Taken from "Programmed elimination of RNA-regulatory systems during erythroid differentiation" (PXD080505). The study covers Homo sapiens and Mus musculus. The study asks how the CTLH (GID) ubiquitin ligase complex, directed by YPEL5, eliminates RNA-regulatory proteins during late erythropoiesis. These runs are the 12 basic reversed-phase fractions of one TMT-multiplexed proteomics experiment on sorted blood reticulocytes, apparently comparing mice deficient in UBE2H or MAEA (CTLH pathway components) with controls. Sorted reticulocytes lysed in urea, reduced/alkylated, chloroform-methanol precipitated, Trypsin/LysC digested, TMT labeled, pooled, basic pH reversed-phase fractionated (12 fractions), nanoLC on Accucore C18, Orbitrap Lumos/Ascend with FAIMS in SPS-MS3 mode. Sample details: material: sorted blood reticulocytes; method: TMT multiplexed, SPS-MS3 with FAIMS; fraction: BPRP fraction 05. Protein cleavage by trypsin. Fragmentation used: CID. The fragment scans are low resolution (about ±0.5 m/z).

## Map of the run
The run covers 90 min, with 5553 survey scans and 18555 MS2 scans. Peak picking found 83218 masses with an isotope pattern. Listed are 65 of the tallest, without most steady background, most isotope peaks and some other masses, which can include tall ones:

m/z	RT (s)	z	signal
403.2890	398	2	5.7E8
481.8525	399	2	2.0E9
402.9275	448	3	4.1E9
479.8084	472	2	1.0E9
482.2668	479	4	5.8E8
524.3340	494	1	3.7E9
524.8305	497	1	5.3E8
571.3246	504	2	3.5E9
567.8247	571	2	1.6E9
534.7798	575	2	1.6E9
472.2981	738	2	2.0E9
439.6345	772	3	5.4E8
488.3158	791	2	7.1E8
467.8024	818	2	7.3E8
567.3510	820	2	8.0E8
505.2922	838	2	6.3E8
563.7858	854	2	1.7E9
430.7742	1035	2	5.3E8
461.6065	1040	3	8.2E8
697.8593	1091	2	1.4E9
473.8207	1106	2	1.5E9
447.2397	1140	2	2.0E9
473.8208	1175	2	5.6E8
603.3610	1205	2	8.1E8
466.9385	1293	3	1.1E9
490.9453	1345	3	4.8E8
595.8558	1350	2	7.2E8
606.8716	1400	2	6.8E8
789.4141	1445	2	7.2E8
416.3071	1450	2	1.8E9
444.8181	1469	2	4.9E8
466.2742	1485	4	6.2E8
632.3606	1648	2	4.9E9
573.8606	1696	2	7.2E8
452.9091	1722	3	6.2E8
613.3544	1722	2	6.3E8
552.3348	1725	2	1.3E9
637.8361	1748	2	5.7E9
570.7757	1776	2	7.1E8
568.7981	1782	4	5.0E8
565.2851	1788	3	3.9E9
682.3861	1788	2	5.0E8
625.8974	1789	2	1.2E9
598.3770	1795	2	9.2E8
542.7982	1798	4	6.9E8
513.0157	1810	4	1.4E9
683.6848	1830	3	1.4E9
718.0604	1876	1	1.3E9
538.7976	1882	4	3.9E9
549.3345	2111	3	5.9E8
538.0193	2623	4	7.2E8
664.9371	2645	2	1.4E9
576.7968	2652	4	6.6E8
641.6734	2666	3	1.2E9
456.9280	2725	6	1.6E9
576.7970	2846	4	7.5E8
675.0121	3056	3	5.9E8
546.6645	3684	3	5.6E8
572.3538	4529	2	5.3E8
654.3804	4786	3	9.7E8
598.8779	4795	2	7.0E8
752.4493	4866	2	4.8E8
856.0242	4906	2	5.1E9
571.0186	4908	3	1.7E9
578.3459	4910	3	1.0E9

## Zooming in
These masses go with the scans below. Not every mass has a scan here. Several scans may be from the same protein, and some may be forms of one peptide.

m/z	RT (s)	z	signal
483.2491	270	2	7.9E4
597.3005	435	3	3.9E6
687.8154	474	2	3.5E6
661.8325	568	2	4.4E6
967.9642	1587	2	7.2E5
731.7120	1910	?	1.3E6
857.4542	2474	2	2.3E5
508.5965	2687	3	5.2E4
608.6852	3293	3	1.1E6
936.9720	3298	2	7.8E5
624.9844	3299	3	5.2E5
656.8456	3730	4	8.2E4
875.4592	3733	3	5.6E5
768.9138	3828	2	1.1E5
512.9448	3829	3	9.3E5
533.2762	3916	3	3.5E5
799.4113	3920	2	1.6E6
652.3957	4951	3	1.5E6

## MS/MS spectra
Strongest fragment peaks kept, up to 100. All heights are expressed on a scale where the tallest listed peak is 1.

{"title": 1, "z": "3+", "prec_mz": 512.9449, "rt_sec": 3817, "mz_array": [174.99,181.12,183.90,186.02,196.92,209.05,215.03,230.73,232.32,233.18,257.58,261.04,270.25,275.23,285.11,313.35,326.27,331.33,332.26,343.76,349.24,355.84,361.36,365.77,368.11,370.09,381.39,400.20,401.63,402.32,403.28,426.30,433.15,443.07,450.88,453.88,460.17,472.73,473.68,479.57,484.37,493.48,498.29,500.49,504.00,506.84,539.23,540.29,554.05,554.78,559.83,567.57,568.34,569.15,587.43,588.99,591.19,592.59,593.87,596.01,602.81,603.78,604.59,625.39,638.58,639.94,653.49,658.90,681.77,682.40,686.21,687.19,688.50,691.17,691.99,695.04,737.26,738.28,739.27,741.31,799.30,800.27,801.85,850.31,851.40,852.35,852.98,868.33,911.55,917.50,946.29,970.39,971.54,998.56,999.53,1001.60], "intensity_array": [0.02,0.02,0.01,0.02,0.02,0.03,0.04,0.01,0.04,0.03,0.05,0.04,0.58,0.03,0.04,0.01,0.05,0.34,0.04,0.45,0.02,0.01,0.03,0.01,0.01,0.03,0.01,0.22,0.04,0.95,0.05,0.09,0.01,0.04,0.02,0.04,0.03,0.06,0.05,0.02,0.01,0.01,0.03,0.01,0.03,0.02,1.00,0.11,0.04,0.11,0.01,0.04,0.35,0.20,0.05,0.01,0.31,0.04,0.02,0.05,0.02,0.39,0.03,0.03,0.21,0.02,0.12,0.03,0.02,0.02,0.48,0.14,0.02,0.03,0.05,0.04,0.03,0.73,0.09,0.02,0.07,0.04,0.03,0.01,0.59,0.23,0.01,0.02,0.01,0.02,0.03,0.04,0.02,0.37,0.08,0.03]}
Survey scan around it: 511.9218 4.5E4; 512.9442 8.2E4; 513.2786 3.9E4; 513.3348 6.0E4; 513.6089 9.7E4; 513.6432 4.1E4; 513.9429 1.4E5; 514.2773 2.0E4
Likeliest peptide: (tmt)-TEMFLFHAVGR - very high
Protein: Zinc finger CCCH-type antiviral protein 1 (Zc3hav1, Q3UPF5)
Annotation: 539.23 y5 or y9^2, 402.32 y4, 738.28 b4, 851.40 b5, 270.25 y5^2, 686.21 y6, 343.76 y6^2, 603.78 y10^2 or b8^2, 998.56 b6, 568.34 b7^2, 331.33 y3 or b1, 591.19 b3, 852.35 b5 M+1, 400.20 y7^2, 687.19 y6 M+1, 653.49 b9^2, 426.30 b5^2, 739.27 b4 M+1, 999.53 b6 M+1, 799.30 y7, 403.28 y4 M+1, 800.27 y7 M+1, 460.17 b2, 174.99 y1

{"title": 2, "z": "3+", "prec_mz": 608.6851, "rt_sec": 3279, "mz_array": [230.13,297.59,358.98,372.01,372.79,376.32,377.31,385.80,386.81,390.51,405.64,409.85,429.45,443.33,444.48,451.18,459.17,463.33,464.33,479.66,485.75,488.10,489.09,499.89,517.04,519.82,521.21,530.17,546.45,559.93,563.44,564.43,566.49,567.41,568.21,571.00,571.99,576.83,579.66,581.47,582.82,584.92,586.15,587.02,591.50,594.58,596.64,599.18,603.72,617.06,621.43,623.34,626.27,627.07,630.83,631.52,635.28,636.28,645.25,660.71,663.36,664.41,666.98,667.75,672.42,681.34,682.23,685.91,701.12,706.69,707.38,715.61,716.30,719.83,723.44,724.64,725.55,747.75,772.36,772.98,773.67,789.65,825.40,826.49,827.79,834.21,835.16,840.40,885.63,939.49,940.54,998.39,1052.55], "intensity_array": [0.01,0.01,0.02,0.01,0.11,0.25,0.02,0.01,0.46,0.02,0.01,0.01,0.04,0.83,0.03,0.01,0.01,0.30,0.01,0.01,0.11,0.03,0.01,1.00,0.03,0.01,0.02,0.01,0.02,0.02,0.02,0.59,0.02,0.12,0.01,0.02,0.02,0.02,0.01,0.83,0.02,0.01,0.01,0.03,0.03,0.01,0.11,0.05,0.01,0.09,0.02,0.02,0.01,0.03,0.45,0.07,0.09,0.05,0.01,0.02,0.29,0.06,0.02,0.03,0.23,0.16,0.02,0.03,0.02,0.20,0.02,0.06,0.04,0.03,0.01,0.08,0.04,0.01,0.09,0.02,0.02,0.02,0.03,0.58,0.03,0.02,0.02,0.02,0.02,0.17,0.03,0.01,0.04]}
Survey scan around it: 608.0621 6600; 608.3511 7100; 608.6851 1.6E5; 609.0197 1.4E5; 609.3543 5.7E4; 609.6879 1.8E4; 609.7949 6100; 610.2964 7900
Likeliest peptide: (tmt)-SGNFHLIYVTSK(tmt) - very high
Protein: Kinetochore-associated protein 1 (Kntc1, Q8C3Y4)
Annotation: 499.89 b7^2, 443.33 b6^2, 581.47 b8^2, 564.43 y3, 826.49 y5, 386.81 b5^2, 630.83 b9^2, 463.33 y2, 663.36 y4, 376.32 y1, 672.42 b10-H2O^2, 939.49 y6, 681.34 b10^2, 772.36 b5, 635.28 b4, 724.64 b11^2, 664.41 y4 M+1, 636.28 b4 M+1, 1052.55 y7, 940.54 y6 M+1, 377.31 y1 M+1, 464.33 y2 M+1

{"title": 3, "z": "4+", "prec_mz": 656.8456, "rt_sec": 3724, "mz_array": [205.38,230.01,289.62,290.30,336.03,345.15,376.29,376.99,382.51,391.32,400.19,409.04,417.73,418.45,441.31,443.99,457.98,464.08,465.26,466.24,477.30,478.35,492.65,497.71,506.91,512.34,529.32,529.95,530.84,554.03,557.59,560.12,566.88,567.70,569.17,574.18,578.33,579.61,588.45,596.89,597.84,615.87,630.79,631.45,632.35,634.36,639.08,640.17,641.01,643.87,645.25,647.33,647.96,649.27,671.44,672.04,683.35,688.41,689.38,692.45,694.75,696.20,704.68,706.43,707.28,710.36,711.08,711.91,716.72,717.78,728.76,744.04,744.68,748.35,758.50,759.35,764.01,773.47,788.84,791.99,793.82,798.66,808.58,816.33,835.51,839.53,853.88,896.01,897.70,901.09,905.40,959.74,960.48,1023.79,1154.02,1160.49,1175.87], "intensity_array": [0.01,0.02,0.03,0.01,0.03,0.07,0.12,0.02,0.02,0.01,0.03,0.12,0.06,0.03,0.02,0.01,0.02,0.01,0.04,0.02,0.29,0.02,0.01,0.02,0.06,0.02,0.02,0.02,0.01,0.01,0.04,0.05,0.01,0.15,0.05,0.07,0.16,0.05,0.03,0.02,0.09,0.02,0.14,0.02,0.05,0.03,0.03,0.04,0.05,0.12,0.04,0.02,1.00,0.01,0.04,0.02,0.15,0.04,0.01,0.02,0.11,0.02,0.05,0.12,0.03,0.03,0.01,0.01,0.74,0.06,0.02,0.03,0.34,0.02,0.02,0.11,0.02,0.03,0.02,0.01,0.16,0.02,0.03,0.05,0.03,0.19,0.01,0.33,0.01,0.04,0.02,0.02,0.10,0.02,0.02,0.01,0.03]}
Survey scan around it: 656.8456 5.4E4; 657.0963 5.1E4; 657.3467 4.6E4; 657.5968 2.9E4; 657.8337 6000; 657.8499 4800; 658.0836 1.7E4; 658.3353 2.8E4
Likeliest peptide: (tmt)-MRDC(cam)ELLLQEC(cam)IQQTTK(tmt) - very high
Protein: SEC14-like protein 2 (Sec14l2, Q99J08)
Annotation: 896.01 b12^2, 477.30 y2, 839.53 b11^2, 578.33 y3, 683.35 y9^2, 630.79 b8^2, 376.29 y1, 706.43 y4, 759.35 b10^2, 694.75 b9^2, 632.35 b3, 688.41 y4-H2O, 707.28 y4 M+1, 478.35 y2 M+1, 689.38 y4-H2O M+1

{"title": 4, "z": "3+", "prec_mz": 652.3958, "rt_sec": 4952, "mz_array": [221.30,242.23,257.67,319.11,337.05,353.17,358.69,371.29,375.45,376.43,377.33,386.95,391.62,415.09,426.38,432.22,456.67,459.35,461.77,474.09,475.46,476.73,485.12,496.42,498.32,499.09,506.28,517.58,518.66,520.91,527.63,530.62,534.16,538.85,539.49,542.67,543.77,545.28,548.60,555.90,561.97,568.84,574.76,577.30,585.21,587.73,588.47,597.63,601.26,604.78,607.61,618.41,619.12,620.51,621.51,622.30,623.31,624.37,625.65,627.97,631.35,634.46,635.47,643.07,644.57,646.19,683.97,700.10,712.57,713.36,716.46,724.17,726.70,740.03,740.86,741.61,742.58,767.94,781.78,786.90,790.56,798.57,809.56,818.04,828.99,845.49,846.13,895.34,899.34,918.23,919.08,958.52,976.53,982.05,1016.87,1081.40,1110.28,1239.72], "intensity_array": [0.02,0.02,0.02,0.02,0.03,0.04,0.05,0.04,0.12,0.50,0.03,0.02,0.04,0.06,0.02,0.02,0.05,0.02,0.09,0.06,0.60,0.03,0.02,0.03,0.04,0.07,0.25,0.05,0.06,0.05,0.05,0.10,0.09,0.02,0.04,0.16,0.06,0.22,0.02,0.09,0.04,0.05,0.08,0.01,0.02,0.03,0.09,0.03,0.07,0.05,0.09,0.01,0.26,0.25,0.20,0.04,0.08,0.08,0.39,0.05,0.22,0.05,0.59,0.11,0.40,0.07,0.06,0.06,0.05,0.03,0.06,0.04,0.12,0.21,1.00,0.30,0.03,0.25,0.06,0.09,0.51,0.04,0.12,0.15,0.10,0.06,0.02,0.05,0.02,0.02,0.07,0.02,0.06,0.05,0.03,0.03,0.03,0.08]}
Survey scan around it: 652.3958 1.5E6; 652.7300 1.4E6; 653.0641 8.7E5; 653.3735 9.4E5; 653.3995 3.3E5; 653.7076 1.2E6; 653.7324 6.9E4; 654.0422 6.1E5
Likeliest peptide: (tmt)-AVVPWSAAVEQLVK(tmt) - high
Protein: Kinetochore-associated protein 1 (Kntc1, Q8C3Y4)
Annotation: 740.86 b12^2, 475.46 y2, 790.56 b13^2, 376.43 y1, 506.28 b8^2, 620.51 b10^2, 555.90 b9^2, 461.77 b7-H2O^2, 588.47 y3, 1239.72 b10, 845.49 y5, 716.46 y4, 377.33 y1 M+1

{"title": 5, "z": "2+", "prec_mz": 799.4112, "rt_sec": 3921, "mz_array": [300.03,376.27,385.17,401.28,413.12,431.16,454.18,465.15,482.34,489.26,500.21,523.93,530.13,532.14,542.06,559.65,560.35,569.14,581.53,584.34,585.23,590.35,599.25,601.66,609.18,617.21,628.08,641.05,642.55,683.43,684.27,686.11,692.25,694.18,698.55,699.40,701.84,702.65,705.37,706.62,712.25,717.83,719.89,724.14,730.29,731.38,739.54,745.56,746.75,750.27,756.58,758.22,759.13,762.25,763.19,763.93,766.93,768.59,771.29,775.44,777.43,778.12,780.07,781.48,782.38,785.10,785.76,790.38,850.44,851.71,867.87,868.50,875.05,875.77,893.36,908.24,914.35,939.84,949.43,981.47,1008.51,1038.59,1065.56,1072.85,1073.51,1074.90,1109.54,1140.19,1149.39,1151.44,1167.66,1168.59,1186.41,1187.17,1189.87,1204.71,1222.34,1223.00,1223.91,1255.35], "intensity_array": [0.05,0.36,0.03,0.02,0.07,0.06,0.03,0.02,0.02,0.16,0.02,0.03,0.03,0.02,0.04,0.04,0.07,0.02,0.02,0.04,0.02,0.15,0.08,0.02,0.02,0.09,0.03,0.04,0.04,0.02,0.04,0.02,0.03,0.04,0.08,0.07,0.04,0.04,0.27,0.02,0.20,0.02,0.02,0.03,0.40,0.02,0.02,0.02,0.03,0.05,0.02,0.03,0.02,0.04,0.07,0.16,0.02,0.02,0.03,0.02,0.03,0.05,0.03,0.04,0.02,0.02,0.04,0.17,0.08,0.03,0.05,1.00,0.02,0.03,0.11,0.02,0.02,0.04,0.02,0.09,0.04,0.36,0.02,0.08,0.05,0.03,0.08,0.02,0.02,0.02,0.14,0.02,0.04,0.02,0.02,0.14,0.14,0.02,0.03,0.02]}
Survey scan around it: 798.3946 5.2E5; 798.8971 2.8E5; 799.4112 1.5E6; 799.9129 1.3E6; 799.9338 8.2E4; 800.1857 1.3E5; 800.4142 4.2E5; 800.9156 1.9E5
Likeliest peptide: DDSIEGIYDTLK(tmt) - very high
Protein: Ribonucleoside-diphosphate reductase large subunit (Rrm1, P07742)
Annotation: 868.50 y5, 730.29 b7, 376.27 y1, 1038.59 y7, 705.37 y4, 712.25 b7-H2O, 790.38 p-H2O^2, 489.26 y2, 590.35 y3, 1167.66 y8, 893.36 b8, 981.47 y6, 617.21 b6, 850.44 y5-H2O, 599.25 b6-H2O, 1109.54 b10, 413.12 b4-H2O, 431.16 b4, 300.03 b3-H2O, 1008.51 b9, 1168.59 y8 M+1, 731.38 b7 M+1

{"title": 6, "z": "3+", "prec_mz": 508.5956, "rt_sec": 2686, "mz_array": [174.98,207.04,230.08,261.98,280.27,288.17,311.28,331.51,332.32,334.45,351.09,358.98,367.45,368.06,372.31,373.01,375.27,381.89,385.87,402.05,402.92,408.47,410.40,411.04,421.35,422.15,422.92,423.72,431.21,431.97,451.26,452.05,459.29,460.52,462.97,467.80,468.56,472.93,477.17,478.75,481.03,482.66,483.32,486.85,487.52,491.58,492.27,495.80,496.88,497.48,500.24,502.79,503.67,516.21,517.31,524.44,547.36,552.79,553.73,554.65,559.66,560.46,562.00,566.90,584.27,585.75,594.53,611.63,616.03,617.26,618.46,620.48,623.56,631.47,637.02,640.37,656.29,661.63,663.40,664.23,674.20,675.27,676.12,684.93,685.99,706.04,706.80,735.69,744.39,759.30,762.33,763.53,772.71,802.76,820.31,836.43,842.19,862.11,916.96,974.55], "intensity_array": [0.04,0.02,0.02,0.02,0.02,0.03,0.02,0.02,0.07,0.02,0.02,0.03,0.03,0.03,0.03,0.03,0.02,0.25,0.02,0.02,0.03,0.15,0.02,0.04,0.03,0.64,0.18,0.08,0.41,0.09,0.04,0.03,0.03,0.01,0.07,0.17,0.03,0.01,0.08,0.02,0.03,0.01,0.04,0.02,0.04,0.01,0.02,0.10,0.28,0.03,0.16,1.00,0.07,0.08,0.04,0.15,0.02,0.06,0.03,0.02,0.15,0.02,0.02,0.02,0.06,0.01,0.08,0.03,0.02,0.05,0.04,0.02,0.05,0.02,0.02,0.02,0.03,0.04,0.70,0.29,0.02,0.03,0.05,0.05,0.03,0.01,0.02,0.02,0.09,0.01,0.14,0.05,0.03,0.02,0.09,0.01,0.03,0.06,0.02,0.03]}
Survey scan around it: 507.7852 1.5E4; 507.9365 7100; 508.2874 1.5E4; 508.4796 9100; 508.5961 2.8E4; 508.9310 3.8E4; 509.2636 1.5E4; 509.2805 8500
Likeliest peptide: (tmt)-EMGNTVM(ox)DIIR - high
Protein: CD82 antigen (Cd82, P40237)
Annotation: 502.79 p-H2O^3, 663.40 y5, 422.15 b6-H2O^2, 431.21 b6^2, 664.23 y5 M+1, 381.89 y6^2 or b5^2, 762.33 y6 or b5, 495.80 b7-H2O^2, 744.39 b5-H2O or y6-H2O, 516.21 y4, 332.32 y5^2, 174.98 y1, 517.31 y4 M+1, 288.17 y2

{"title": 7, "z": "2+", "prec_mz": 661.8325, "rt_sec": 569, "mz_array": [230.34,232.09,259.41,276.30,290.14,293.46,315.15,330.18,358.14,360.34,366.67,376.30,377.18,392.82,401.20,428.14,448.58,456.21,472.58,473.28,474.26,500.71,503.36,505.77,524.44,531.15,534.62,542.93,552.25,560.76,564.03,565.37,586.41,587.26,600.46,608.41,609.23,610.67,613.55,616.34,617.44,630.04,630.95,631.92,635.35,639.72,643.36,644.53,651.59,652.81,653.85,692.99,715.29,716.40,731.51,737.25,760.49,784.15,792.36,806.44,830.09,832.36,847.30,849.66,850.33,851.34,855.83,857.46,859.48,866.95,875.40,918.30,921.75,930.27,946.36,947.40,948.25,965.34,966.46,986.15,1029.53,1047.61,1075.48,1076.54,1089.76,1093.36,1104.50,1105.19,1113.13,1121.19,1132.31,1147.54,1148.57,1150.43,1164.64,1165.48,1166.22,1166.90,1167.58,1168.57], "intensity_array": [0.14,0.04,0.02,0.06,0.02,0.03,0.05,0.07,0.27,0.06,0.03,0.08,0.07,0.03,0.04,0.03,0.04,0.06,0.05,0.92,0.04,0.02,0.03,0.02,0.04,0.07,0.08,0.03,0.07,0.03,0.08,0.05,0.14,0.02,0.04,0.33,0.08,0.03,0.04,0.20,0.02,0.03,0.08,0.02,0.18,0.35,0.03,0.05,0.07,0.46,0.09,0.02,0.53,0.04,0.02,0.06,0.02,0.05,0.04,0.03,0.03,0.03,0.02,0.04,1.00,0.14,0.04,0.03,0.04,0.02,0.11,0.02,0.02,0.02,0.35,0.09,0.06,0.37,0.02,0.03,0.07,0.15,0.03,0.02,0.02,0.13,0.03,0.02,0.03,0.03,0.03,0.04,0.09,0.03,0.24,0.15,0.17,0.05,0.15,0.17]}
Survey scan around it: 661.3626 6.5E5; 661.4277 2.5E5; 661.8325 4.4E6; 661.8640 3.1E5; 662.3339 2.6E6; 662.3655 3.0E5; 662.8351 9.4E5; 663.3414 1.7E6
Likeliest peptide: (tmt)-QDLEC(cam)ATTR - very high
Protein: HAUS augmin-like complex, subunit 6 (Haus6, Q6NV99)
Annotation: 850.33 y7, 473.28 b2, 715.29 b4, 652.81 p-H2O^2, 965.34 y8, 946.36 b6, 608.41 y5, 358.14 b1, 1047.61 b7, 586.41 b3, 851.34 y7 M+1, 875.40 b5, 1148.57 b8, 947.40 b6 M+1, 609.23 y5 M+1, 1029.53 b7-H2O, 330.18 a1, 737.25 y6, 456.21 b2-NH3, 276.30 y2, 716.40 b4 M+1, 474.26 b2 M+1, 832.36 y7-H2O, 857.46 b5-H2O, 587.26 b3 M+1, 966.46 y8 M+1

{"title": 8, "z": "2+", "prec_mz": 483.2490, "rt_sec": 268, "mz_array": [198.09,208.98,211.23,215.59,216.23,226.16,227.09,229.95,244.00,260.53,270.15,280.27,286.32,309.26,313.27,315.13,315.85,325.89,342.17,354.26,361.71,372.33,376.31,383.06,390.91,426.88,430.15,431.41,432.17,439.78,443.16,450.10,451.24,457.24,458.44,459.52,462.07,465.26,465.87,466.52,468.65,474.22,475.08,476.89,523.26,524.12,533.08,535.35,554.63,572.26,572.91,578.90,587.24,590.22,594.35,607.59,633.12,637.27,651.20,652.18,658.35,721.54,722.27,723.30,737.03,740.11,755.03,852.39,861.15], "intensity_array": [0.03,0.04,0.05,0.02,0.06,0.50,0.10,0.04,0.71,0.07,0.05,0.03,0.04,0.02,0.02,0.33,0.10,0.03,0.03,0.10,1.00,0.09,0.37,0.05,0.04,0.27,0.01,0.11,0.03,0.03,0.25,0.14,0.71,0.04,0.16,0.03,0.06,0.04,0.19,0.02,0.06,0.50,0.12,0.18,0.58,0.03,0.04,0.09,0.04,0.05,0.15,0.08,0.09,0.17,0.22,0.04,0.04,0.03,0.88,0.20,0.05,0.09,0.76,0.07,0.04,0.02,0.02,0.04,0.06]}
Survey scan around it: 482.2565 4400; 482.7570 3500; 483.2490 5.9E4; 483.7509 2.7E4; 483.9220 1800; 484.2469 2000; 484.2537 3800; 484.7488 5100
Likeliest peptide: NEAGAM(ox)K(tmt) - very high
Protein: Zinc finger CCCH-type antiviral protein 1 (Zc3hav1, Q3UPF5)
Annotation: 361.71 y5^2, 651.20 y4, 722.27 y5, 244.00 b2, 523.26 y2, 474.22 p-H2O^2, 376.31 y1, 315.13 b3, 443.16 b5, 594.35 y3, 652.18 y4 M+1, 590.22 b6, 723.30 y5 M+1, 572.26 b6-H2O, 524.12 y2 M+1

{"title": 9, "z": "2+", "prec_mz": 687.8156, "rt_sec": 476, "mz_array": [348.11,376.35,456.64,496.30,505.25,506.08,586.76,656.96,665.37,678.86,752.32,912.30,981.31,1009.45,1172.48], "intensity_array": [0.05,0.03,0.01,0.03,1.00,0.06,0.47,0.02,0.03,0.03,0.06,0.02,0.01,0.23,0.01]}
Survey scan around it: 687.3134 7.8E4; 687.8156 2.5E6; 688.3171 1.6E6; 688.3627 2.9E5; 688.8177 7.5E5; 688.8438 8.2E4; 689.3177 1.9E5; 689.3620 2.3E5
Likeliest peptide: TTYPC(cam)SC(cam)EK(tmt) - very high
Protein: CD82 antigen (Cd82, P40237)
Annotation: 505.25 y2, 586.76 y7^2, 1009.45 y6, 752.32 y4, 506.08 y2 M+1, 348.11 b3-H2O, 678.86 p-H2O^2, 665.37 y3, 376.35 y1, 496.30 y6-H2O^2, 981.31 b8-H2O, 1172.48 y7

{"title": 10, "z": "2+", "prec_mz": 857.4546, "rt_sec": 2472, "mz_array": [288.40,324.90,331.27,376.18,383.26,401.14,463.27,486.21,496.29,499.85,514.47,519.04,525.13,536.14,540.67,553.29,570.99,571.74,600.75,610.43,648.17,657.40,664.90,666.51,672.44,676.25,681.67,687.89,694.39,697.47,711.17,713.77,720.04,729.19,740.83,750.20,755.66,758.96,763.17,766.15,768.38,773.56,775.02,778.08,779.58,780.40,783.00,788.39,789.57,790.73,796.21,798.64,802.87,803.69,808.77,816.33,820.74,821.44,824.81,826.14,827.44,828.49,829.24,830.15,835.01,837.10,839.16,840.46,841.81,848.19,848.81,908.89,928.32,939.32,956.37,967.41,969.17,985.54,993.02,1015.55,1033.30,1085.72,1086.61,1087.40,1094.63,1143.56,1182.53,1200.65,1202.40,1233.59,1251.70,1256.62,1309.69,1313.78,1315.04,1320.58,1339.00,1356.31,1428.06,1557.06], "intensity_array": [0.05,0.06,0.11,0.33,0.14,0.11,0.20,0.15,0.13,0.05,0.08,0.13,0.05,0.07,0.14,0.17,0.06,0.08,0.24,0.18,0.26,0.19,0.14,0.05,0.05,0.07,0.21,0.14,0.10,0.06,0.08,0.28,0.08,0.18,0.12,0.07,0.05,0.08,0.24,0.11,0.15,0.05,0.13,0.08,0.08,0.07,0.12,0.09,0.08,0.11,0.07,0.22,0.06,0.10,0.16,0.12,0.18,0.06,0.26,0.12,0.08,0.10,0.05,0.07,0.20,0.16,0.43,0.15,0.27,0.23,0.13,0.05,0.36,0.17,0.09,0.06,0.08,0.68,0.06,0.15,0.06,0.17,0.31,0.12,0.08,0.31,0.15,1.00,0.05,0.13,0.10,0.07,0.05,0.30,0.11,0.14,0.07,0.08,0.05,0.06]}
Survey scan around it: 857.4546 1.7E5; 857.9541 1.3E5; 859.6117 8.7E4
Likeliest peptide: TSVIIGGTGSC(cam)AFSK(tmt) - very high
Protein: Kinetochore-associated protein 1 (Kntc1, Q8C3Y4)
Annotation: 1200.65 y10, 985.54 y7, 928.32 y6, 376.18 y1, 1086.61 y8, 1143.56 y9, 1313.78 y11, 681.67 y4, 463.27 y2, 657.40 y11^2, 610.43 y3, 553.29 b6-H2O, 1182.53 y10-H2O, 1015.55 b11-H2O, 768.38 b9-H2O, 383.26 b4-H2O, 1320.58 b14-H2O, 848.81 p-H2O^2, 1233.59 b13-H2O, 496.29 b5-H2O, 401.14 b4, 1251.70 b13, 514.47 b5, 967.41 y7-H2O, 288.40 b3

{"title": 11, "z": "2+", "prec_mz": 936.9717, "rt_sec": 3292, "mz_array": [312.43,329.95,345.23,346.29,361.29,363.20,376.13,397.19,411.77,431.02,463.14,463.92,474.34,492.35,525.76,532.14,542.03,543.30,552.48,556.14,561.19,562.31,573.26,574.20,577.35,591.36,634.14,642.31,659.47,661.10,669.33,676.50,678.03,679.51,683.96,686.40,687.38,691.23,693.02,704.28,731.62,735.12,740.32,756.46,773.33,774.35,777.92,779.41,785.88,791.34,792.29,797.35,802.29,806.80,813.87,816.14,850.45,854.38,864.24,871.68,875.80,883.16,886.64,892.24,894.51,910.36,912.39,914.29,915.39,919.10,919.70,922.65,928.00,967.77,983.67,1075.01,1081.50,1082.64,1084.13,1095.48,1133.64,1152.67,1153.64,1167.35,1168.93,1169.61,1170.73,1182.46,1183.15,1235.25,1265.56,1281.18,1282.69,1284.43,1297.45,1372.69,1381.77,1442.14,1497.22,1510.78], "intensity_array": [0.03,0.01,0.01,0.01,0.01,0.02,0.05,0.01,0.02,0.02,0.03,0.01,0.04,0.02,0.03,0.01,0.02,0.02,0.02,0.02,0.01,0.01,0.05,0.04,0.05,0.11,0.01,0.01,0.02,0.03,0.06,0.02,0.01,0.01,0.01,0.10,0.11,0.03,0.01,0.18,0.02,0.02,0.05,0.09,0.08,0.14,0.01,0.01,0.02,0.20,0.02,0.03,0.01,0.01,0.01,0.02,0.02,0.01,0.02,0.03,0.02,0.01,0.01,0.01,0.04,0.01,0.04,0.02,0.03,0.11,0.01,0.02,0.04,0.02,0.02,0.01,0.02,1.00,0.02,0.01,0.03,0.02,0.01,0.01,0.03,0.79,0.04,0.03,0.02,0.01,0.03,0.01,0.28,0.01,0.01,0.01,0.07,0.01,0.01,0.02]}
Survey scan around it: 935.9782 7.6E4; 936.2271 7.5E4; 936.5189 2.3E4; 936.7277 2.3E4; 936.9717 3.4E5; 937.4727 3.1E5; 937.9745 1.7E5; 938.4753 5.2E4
Likeliest peptide: NFTEVLSPNMYNSK(tmt) - very high
Protein: Threonine--tRNA ligase 2, cytoplasmic (Tars3, Q8BLY2)
Annotation: 1082.64 y7, 1169.61 y8, 1282.69 y9, 791.34 b7, 704.28 b6, 774.35 b7-NH3, 591.36 b5, 687.38 b6-NH3, 686.40 b6-H2O, 773.33 b7-H2O, 1381.77 y10, 573.26 b5-H2O, 577.35 y3, 376.13 y1, 740.32 y4, 474.34 b4-H2O, 928.00 p-H2O^2, 1170.73 y8 M+1, 463.14 y2, 1265.56 y9-NH3, 1133.64 b10, 792.29 b7 M+1, 492.35 b4, 542.03 y7^2

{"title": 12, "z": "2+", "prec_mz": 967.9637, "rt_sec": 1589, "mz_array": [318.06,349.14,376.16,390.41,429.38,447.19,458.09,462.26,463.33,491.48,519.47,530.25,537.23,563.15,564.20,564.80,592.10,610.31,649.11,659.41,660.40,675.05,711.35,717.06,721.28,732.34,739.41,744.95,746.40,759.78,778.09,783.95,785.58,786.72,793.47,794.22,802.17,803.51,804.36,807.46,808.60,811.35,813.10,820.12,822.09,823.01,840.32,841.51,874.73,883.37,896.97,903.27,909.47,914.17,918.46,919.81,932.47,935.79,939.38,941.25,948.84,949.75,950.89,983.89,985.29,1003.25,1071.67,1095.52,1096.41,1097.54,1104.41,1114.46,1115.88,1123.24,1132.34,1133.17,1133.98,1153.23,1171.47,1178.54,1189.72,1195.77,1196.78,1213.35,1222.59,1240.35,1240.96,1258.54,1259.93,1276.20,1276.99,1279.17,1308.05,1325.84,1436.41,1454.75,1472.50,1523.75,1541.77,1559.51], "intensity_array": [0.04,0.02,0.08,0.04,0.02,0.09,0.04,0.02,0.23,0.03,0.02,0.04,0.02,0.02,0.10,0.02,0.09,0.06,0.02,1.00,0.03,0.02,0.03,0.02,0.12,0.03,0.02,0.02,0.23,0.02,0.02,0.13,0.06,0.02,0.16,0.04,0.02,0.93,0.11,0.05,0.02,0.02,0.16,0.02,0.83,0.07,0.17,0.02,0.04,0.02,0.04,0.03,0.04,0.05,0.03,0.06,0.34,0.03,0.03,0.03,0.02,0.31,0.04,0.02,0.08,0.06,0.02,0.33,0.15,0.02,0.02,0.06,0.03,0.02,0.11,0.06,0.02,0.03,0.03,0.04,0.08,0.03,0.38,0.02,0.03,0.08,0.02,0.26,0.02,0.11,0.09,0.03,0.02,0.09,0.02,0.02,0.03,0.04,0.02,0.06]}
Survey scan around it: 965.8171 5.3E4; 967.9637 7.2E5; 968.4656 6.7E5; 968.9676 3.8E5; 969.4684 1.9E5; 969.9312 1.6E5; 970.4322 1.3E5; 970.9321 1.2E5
Likeliest peptide: EYGPYETYEGSPVSK(tmt) - very high
Protein: Ribonucleoside-diphosphate reductase large subunit (Rrm1, P07742)
Annotation: 659.41 y4, 803.51 y6, 822.09 y13^2, 1196.78 y9, 932.47 y7, 1095.52 y8, 1258.54 b11-H2O, 463.33 y2, 746.40 y5, 840.32 b7, 793.47 y12^2, 813.10 y13-H2O^2, 1096.41 y8 M+1, 721.28 b6-H2O, 1132.34 b9, 804.36 y6 M+1, 447.19 b4, 1325.84 y10, 592.10 b5-H2O, 376.16 y1, 985.29 b8-H2O, 1114.46 b9-H2O, 1003.25 b8, 1133.17 b9 M+1, 610.31 b5, 1559.51 b14, 1178.54 y9-H2O, 1472.50 b13, 1171.47 b10-H2O, 660.40 y4 M+1, 711.35 a6, 744.95 y11^2, 1541.77 b14-H2O, 1104.41 a9, 841.51 b7 M+1

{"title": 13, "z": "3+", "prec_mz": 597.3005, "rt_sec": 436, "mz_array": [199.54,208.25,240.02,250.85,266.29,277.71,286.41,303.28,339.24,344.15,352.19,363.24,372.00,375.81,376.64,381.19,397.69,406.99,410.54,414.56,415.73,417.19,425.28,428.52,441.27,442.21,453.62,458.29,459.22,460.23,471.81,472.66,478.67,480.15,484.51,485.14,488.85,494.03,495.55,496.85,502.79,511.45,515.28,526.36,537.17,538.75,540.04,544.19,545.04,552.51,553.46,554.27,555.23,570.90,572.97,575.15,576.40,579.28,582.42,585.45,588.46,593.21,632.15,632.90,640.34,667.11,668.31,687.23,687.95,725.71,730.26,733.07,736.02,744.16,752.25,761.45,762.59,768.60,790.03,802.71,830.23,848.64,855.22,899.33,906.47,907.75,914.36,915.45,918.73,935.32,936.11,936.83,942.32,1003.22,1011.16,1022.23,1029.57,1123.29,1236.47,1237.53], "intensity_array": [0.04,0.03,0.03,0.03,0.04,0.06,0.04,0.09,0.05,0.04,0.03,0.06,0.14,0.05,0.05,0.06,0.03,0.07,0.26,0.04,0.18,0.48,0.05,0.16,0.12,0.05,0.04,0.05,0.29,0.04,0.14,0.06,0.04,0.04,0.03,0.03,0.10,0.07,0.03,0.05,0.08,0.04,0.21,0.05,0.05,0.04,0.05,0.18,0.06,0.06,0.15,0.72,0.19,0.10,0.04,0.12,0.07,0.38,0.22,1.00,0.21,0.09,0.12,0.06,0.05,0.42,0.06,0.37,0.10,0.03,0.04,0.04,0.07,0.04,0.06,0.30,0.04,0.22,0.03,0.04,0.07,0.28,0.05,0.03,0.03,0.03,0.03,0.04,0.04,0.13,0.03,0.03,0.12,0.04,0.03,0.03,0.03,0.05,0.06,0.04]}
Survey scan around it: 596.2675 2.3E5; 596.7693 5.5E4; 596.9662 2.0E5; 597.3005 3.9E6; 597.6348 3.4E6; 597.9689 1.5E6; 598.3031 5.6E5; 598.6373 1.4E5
Likeliest peptide: (tmt)-EVSSESSSTLHNQR - very high
Protein: HAUS augmin-like complex, subunit 6 (Haus6, Q6NV99)
Annotation: 554.27 y4, 417.19 y3, 667.11 y12^2 or y5, 579.28 y10^2, 687.23 b11^2, 761.45 b5, 459.22 b7-H2O^2, 848.64 b6, 768.60 y6, 515.28 y9^2, 555.23 y4 M+1, 428.52 y7^2, 553.46 b9-H2O^2, 471.81 y8^2, 935.32 b7, 942.32 y8, 632.15 b4, 570.90 y10-H2O^2, 303.28 y2, 1236.47 b10, 458.29 b2, 1237.53 b10 M+1, 762.59 b5 M+1, 1029.57 y9

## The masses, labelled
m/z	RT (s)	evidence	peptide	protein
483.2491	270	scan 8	NEAGAM(ox)K(tmt)	Zc3hav1
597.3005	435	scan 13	(tmt)-EVSSESSSTLHNQR	Haus6
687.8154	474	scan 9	TTYPC(cam)SC(cam)EK(tmt)	Cd82
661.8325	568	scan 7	(tmt)-QDLEC(cam)ATTR	Haus6
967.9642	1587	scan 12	EYGPYETYEGSPVSK(tmt)	Rrm1
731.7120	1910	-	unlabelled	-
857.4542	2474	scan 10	TSVIIGGTGSC(cam)AFSK(tmt)	Kntc1
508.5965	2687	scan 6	(tmt)-EMGNTVM(ox)DIIR	Cd82
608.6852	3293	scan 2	(tmt)-SGNFHLIYVTSK(tmt)	Kntc1
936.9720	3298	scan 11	NFTEVLSPNMYNSK(tmt)	Tars3
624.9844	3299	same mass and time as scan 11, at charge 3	NFTEVLSPNMYNSK(tmt)	Tars3
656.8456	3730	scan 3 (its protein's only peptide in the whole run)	(tmt)-MRDC(cam)ELLLQEC(cam)IQQTTK(tmt)	Sec14l2 (rests on one peptide)
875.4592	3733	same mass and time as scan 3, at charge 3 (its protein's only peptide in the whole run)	(tmt)-MRDC(cam)ELLLQEC(cam)IQQTTK(tmt)	Sec14l2 (rests on one peptide)
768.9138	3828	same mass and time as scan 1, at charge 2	(tmt)-TEMFLFHAVGR	Zc3hav1
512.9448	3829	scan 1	(tmt)-TEMFLFHAVGR	Zc3hav1
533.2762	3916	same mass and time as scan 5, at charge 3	DDSIEGIYDTLK(tmt)	Rrm1
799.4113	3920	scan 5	DDSIEGIYDTLK(tmt)	Rrm1
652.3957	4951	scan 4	(tmt)-AVVPWSAAVEQLVK(tmt)	Kntc1

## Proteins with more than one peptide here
- Scans 1 and 8: 2 peptides of Zinc finger CCCH-type antiviral protein 1 (Zc3hav1, Q3UPF5). These scans cover residues 362-368 and 872-882 of its 946 residues.
- Scans 2, 4 and 10: 3 peptides of Kinetochore-associated protein 1 (Kntc1, Q8C3Y4). These scans cover residues 105-116, 219-233 and 807-820 of its 2207 residues.
- Scans 5 and 12: 2 peptides of Ribonucleoside-diphosphate reductase large subunit (Rrm1, P07742). These scans cover residues 225-236 and 549-563 of its 792 residues.
- Scans 6 and 9: 2 peptides of CD82 antigen (Cd82, P40237). These scans cover residues 116-126 and 170-178 of its 266 residues.
- Scans 7 and 13: 2 peptides of HAUS augmin-like complex, subunit 6 (Haus6, Q6NV99). These scans cover residues 617-630 and 689-697 of its 933 residues.